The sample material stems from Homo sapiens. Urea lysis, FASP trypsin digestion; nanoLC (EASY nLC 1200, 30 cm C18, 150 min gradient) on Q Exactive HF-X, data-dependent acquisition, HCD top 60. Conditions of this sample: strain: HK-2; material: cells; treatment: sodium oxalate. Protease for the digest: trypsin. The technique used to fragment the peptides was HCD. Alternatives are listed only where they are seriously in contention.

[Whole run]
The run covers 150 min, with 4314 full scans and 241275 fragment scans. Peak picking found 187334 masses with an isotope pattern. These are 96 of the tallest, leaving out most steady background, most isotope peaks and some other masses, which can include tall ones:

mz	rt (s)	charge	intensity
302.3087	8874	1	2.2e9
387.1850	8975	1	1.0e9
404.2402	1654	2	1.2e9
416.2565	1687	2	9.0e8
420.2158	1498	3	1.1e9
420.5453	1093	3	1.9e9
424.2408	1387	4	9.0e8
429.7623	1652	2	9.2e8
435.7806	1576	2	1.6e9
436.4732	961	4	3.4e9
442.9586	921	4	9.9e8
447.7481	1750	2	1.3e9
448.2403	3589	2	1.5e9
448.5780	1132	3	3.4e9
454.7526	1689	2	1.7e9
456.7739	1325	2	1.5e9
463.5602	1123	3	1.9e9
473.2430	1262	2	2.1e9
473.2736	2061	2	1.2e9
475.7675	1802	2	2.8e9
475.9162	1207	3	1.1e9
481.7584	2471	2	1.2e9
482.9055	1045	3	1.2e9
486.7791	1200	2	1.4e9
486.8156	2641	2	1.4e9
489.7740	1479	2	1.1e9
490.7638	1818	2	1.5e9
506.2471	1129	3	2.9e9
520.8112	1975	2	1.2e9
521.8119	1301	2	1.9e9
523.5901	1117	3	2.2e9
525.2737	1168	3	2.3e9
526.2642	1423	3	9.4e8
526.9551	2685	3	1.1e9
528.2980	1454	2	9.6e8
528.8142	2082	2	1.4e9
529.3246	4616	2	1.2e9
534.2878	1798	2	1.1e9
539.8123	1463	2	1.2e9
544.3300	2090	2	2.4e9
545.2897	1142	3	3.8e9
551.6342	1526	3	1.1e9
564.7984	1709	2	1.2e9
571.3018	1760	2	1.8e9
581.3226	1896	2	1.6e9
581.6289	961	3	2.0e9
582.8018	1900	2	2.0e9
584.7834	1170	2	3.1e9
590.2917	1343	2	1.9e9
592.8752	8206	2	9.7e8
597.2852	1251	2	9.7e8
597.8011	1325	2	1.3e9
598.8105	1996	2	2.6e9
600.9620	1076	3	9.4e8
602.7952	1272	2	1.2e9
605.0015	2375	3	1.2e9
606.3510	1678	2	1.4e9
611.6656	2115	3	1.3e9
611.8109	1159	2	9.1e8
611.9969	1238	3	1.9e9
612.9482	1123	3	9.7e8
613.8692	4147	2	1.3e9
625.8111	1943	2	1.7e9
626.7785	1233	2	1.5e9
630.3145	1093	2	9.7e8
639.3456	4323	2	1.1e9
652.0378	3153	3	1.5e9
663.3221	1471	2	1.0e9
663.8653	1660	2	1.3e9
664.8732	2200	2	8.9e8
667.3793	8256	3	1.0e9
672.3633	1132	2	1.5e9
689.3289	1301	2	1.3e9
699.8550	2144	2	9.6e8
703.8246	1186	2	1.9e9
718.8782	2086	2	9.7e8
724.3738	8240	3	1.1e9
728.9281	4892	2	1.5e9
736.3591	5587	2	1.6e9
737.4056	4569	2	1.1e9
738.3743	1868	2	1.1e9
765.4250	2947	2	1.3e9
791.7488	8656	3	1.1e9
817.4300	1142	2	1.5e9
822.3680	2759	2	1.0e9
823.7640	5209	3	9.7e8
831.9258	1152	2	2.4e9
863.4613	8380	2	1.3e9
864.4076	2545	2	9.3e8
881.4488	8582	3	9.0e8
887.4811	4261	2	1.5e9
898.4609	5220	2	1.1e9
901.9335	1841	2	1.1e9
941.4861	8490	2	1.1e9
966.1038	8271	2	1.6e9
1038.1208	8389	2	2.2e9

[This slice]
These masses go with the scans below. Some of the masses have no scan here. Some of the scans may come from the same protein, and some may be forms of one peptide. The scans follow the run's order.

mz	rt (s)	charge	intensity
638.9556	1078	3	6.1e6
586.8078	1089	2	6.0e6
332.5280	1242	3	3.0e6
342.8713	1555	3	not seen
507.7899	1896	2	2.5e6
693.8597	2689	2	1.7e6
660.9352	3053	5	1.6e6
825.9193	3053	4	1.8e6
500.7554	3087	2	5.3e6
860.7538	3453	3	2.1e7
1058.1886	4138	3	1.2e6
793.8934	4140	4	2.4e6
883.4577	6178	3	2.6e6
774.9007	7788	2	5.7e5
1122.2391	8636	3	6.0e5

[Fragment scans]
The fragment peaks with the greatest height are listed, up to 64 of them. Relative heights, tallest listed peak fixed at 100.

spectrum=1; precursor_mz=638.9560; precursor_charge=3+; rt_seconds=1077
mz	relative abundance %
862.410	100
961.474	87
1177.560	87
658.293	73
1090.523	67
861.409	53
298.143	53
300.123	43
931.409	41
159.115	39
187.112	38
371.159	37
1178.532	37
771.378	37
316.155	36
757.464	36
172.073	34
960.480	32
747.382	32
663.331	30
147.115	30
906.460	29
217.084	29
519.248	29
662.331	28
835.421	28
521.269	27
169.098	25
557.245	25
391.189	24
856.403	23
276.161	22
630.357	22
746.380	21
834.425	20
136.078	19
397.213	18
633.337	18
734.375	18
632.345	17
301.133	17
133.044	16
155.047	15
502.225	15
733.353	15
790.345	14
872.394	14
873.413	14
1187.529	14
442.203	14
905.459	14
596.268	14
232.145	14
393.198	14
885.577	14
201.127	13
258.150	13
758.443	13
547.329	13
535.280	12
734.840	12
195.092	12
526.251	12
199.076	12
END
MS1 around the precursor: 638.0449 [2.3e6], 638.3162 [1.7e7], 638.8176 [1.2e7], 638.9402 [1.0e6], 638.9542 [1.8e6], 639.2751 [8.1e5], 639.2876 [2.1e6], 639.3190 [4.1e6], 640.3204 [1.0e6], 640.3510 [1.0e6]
Peak annotations: y_1 147.115, y_3 397.213, y_4 557.245, y_5 658.293, y_6 771.378, y_7 931.409, y_10 1187.529, y_15++ 872.394, b_2 172.073, y_14-NH3++ 790.345, b_2-NH3 155.047, b_3-H2O 301.133, Imm-C(cam) 133.044, Imm-Y 136.078
Peptide: GNFQGHSGAQC(+57.02)ITC(+57.02)SYK (prob. 0.99)
Source protein: FACT complex subunit SSRP1 (SSRP1, Q08945)

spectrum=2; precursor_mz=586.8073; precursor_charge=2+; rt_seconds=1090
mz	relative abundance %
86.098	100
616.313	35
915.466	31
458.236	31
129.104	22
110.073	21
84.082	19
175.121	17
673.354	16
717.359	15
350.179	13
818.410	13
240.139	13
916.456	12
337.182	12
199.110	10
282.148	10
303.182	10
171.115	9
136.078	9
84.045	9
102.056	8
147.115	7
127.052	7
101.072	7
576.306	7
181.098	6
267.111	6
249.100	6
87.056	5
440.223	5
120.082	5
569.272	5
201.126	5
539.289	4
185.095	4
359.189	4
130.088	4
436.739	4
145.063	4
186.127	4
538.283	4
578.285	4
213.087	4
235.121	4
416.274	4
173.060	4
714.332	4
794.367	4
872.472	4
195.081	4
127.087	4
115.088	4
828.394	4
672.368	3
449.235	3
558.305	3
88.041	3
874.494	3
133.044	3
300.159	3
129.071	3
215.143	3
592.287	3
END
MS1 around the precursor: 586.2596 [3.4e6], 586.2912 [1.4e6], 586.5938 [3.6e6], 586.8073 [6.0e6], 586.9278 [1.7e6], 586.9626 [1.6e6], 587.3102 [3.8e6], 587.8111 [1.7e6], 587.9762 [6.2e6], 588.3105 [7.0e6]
Peak annotations: y_1 175.121, y_2 303.182, y_5 616.313, y_6 717.359, y_6++ 359.189, y_7 818.410, y_8 915.466, y_8++ 458.236, b_2 145.063, y_6-H2O++ 350.179, y_8-H2O++ 449.235, b_2-H2O 127.052, b_3-H2O 240.139, b_6-H2O 539.289, internal-PT-CO 171.115, internal-PT-H2O 181.098, internal-PS 185.095, internal-PT 199.110, internal-SL 201.126, internal-PTT-H2O 282.148, internal-PTT 300.159, Imm-E-H2O 84.045, Imm-L/I 86.098, Imm-Q 101.072, Imm-E 102.056
Peptide: GSLPTTPSEQR (prob. 0.99)
Source protein: Syntaxin-7 (STX7, O15400)

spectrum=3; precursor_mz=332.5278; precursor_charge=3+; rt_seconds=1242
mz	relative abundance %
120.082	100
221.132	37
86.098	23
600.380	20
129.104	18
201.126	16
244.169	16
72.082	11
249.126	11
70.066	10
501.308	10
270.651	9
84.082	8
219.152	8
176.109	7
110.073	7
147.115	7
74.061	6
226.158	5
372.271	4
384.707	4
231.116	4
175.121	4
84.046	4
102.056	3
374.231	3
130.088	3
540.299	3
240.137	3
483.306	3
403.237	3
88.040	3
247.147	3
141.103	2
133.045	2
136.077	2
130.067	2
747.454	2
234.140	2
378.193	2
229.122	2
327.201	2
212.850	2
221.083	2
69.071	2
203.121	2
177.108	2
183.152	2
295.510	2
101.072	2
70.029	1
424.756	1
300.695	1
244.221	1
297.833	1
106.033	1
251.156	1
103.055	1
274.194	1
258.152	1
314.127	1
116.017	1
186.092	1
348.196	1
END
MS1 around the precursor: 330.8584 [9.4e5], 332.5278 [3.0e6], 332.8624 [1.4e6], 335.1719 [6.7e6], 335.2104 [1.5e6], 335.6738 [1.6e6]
Peak annotations: y_1 147.115, y_1++ 74.061, y_2 244.169, y_4 501.308, y_4++ 251.156, y_5 600.380, y_5++ 300.695, y_6 747.454, y_6++ 374.231, y_7++ 424.756, b_2 249.126, y_1-H2O 129.104, y_1-NH3 130.088, y_2-H2O 226.158, b_2-H2O 231.116, a_2 221.132, internal-VE-CO 201.126, internal-FV-CO 219.152, internal-VE 229.122, internal-FV 247.147, internal-TFV 348.196, Imm-P 70.066, Imm-V 72.082, Imm-E-H2O 84.046, Imm-K-NH3 84.082, Imm-E 102.056, Imm-F 120.082
Peptide: FTFVEKPK (prob. 0.99)
Source protein: Synaptopodin (SYNPO, Q8N3V7)

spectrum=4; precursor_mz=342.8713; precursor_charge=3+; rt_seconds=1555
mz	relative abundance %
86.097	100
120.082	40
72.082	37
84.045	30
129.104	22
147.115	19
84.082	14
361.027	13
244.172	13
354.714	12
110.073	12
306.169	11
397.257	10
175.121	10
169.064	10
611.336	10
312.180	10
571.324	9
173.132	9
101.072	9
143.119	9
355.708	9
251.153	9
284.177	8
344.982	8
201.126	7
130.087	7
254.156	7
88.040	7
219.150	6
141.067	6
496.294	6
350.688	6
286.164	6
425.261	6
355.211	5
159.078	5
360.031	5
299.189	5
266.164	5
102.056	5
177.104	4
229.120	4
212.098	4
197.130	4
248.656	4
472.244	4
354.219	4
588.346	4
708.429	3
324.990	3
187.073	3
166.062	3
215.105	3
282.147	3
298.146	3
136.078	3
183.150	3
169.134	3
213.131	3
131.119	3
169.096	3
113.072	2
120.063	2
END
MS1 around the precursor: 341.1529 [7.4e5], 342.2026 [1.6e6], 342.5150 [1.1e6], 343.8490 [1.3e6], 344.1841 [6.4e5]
Peak annotations: no ion series assigned
Peptide: unassigned

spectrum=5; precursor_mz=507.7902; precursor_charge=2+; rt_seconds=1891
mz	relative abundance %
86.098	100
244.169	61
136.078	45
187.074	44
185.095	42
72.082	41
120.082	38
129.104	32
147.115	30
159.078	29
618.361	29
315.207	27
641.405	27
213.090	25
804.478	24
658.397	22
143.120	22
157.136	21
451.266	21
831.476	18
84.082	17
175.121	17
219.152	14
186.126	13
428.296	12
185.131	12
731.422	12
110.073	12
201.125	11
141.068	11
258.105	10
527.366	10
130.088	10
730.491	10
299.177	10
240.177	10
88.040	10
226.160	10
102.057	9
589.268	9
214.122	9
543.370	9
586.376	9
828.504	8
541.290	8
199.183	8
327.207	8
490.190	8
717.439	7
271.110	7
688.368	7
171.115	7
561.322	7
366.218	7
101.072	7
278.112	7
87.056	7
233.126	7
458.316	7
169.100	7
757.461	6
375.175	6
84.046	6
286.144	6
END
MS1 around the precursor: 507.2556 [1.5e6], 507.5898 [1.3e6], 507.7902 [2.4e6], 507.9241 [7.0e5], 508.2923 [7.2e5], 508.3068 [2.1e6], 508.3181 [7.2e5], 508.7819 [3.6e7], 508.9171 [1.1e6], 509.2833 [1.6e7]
Peak annotations: y_1 175.121, y_4 458.316, y_5 586.376, y_7 828.504, b_2 187.074, a_2 159.078, internal-QAV 299.177, Imm-V 72.082, Imm-E-H2O 84.046, Imm-L/I 86.098, Imm-Q 101.072, Imm-E 102.057
Peptide: GEELQAVLR (prob. 0.50)
Source protein: Gem-associated protein 4 (GEMIN4, P57678), if the peptide is right

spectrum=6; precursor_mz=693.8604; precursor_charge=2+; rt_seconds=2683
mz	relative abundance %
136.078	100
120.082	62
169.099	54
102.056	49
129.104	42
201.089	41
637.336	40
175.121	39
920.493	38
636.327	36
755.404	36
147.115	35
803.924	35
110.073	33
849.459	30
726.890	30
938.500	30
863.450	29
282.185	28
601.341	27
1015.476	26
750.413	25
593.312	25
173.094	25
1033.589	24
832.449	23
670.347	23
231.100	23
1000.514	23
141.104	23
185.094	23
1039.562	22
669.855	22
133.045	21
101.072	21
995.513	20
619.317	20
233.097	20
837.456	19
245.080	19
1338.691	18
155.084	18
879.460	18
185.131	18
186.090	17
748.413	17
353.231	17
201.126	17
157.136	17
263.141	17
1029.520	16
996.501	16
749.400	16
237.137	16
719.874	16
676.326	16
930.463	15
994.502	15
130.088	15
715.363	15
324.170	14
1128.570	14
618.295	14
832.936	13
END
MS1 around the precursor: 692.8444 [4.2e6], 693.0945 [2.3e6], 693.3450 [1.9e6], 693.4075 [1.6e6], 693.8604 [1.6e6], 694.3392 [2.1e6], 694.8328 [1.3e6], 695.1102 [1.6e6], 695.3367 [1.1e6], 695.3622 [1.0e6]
Peak annotations: y_1 147.115, y_5 637.336, y_6 750.413, y_7 837.456, y_8 938.500, y_9 1039.562, b_2 201.089, y_1-H2O 129.104, y_1-NH3 130.088, y_5-H2O 619.317, y_8-H2O 920.493, a_2 173.094, Imm-Q 101.072, Imm-E 102.056, Imm-F 120.082
Peptide: AEFTTSLTNFQK (prob. 0.99)
Source protein: Syntaxin-7 (STX7, O15400)

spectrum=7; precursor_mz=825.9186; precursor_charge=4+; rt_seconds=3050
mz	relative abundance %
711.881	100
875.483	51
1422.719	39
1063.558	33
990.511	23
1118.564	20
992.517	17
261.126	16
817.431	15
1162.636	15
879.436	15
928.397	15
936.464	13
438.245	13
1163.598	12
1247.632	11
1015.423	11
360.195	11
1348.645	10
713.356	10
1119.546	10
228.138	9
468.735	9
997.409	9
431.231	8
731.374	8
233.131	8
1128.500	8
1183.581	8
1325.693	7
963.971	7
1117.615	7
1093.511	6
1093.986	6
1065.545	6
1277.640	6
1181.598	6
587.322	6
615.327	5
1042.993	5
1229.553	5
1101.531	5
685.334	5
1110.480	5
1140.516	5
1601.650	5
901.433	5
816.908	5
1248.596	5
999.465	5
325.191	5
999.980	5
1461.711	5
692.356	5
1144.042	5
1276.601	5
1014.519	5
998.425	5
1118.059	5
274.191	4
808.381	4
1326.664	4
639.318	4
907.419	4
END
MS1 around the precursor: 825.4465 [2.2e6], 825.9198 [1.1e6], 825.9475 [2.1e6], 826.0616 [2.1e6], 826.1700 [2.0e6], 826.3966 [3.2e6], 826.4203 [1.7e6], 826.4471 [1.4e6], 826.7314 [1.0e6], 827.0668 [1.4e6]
Peak annotations: y_9 936.464, y_9++ 468.735, y_12 1277.640, y_12++ 639.318, y_14 1461.711, y_14++ 731.374, y_19++ 963.971, y_20++ 999.465, y_21++ 1042.993, y_22++ 1093.511, y_23++ 1144.042, b_7 901.433, b_8 1014.519
Peptide: KEIQWESLTTSAAEGAHPSPLMPHENPASGK (prob. 0.90)
Source protein: G-protein coupled receptor 143 (GPR143, P51810)

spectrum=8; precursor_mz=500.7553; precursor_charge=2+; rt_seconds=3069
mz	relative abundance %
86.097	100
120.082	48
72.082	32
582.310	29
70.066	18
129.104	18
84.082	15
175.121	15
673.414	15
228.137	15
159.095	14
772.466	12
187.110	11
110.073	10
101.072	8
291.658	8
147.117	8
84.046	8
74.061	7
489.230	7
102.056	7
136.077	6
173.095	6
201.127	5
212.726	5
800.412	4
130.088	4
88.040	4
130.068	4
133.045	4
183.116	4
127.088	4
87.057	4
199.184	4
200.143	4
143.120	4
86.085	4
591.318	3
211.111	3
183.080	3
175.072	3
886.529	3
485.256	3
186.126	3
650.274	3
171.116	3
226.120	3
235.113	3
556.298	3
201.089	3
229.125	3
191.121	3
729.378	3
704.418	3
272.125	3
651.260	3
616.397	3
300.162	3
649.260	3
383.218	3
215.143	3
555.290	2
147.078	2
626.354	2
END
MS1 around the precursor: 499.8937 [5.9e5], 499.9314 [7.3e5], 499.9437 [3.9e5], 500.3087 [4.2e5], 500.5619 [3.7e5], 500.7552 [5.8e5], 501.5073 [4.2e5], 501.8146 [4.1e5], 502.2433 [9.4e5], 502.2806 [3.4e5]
Peak annotations: y_1 175.121, y_3 485.256, y_4 582.310, y_4++ 291.658, y_5 729.378, y_6 800.412, b_2 201.089, b_3 272.125, b_2-H2O 183.080, a_1 102.056, a_2 173.095, Imm-P 70.066, Imm-E-H2O 84.046, Imm-F 120.082, Imm-Y 136.077
Peptide: EAAFPFYR (prob. 0.95)
Source protein: CCN family member 1 (CCN1, O00622)

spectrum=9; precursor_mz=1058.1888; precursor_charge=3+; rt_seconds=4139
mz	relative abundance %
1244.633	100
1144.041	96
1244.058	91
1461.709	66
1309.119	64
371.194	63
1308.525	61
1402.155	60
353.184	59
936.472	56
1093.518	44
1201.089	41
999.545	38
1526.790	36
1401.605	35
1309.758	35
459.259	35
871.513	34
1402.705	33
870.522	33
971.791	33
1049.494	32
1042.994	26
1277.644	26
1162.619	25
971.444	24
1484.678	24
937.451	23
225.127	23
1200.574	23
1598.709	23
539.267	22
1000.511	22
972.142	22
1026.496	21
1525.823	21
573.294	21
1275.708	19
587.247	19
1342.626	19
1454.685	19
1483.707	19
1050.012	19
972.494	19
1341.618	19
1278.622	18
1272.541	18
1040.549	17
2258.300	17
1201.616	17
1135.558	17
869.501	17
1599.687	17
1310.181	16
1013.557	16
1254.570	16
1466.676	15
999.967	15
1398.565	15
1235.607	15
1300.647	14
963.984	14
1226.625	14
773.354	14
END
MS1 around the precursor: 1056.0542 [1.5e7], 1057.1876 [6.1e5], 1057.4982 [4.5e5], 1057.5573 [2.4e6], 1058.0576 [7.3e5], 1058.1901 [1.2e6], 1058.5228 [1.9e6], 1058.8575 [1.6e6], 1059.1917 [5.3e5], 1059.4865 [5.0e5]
Compared with scan 7, this peptide measures about 128.10 Da lighter. The peaks in common include that scan's y_12, y_14, y_21++, y_22++ and y_23++.
Peak annotations: y_5 459.259, y_6 573.294, y_12 1277.644, y_14 1461.709, y_21++ 1042.994, y_22++ 1093.518, y_23++ 1144.041, y_24++ 1200.574, b_3 371.194, b_6 773.354, y_10-H2O 1049.494, y_25-NH3++ 1235.607, b_2-H2O 225.127, b_3-H2O 353.184, b_4-H2O 539.267
Peptide: EIQWESLTTSAAEGAHPSPLMPHENPASGK (prob. 0.90)
Source protein: G-protein coupled receptor 143 (GPR143, P51810)

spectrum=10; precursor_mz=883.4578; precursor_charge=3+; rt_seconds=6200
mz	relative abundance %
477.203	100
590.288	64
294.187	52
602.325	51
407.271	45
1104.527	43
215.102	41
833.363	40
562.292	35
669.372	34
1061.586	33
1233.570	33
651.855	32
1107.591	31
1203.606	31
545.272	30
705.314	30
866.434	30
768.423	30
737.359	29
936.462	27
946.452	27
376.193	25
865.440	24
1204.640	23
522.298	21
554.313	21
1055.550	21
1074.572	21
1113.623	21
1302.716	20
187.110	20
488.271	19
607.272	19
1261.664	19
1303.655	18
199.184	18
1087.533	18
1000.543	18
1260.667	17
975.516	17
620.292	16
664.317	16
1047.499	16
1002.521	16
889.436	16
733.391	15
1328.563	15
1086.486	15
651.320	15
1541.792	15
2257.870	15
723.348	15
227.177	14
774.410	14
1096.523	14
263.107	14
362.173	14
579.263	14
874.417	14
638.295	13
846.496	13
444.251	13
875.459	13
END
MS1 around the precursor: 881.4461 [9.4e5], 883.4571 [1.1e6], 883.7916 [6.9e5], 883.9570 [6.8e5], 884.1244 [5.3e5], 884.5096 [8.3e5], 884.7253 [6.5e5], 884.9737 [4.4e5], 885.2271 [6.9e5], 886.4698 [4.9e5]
Peak annotations: y_5 545.272, y_6 705.314, y_7 833.363, y_8 946.452, y_9 1047.499, y_10 1104.527, y_11 1233.570, y_13++ 723.348, b_5 620.292, b_6 733.391, b_8 975.516, b_8++ 488.271, b_9 1074.572, b_10 1203.606, b_10++ 602.325, b_11 1302.716, b_11++ 651.855, y_10-H2O 1086.486
Peptide: TMHHLLLEVEVIEGTLQC(+57.02)PESGR (prob. 0.99)
Source protein: Multifunctional methyltransferase subunit TRM112-like protein (TRMT112, Q9UI30)

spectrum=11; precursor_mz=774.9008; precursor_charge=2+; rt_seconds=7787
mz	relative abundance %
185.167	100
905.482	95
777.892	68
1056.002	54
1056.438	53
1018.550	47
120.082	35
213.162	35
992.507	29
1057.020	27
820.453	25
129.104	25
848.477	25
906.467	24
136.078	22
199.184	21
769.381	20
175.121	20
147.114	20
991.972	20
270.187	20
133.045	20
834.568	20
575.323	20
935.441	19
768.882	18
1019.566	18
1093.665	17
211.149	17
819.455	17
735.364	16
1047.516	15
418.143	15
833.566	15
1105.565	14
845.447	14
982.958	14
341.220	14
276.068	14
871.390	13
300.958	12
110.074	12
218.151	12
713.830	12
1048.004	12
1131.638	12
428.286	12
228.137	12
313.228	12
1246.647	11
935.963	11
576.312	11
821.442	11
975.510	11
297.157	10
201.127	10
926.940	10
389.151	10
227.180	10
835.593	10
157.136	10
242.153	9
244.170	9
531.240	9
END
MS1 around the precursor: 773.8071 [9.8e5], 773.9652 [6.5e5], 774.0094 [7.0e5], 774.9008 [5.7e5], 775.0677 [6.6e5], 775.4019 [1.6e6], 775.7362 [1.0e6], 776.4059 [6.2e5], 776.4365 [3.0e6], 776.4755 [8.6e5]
Peak annotations: y_1 175.121, y_5 575.323, y_8 905.482, y_9 1018.550, y_10 1131.638, y_11 1246.647, b_4 418.143, Imm-C(cam) 133.045
Peptide: AAC(+57.02)DLLGC(+57.02)LGMVIR (prob. 0.85)
Source protein: G-protein coupled receptor 143 (GPR143, P51810)

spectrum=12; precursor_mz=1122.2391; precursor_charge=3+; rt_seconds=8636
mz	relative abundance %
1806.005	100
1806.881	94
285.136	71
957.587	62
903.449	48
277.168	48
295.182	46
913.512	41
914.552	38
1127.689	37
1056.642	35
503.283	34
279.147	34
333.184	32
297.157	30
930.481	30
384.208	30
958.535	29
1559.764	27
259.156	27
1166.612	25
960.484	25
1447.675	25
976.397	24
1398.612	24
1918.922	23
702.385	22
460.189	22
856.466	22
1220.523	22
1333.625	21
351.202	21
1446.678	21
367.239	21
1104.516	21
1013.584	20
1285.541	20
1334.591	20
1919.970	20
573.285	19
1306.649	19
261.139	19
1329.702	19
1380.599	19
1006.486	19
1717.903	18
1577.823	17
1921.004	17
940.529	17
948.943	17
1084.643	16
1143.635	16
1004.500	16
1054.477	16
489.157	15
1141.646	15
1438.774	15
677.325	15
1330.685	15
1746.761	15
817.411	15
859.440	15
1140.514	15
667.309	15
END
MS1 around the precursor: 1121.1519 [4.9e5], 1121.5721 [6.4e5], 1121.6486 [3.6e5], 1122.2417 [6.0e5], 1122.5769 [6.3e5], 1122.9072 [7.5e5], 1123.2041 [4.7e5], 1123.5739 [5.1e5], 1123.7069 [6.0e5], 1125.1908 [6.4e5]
Peak annotations: y_6 702.385, y_7 817.411, y_8 930.481, y_10 1166.612, y_11 1329.702, y_13 1577.823, y_15++ 903.449, b_2 285.136, b_3 384.208, b_9 976.397, b_11 1220.523, b_12 1333.625, b_12++ 667.309, b_13 1446.678, b_14 1559.764, b_13 isotope 1447.675
Peptide: FHVDSSSESPFLILPMTFYHVLDETSPLR (prob. 0.90)
Source protein: ATP-sensitive inward rectifier potassium channel 15 (KCNJ15, Q99712)

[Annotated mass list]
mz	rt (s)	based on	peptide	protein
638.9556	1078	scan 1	GNFQGHSGAQC(+57.02)ITC(+57.02)SYK	SSRP1
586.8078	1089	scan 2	GSLPTTPSEQR	STX7
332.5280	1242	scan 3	FTFVEKPK	SYNPO
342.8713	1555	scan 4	unassigned	-
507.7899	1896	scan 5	GEELQAVLR (only a guess)	GEMIN4, if the peptide is right
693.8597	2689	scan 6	AEFTTSLTNFQK	STX7
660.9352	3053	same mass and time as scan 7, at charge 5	KEIQWESLTTSAAEGAHPSPLMPHENPASGK	GPR143
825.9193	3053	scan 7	KEIQWESLTTSAAEGAHPSPLMPHENPASGK	GPR143
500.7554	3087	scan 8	EAAFPFYR	CCN1
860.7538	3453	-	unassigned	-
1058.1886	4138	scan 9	EIQWESLTTSAAEGAHPSPLMPHENPASGK	GPR143
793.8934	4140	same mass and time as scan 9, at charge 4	EIQWESLTTSAAEGAHPSPLMPHENPASGK	GPR143
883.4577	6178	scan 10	TMHHLLLEVEVIEGTLQC(+57.02)PESGR	TRMT112
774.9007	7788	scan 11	AAC(+57.02)DLLGC(+57.02)LGMVIR	GPR143
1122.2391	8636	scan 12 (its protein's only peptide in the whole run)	FHVDSSSESPFLILPMTFYHVLDETSPLR	KCNJ15 (rests on one peptide)

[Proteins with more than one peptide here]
- Scans 2 and 6: 2 peptides of Syntaxin-7 (STX7, O15400). These scans cover residues 74-84 and 95-106 of its 261 residues.
- Scans 7, 9 and 11: 3 peptides of G-protein coupled receptor 143 (GPR143, P51810). These scans cover residues 75-88 and 325-355 of its 404 residues.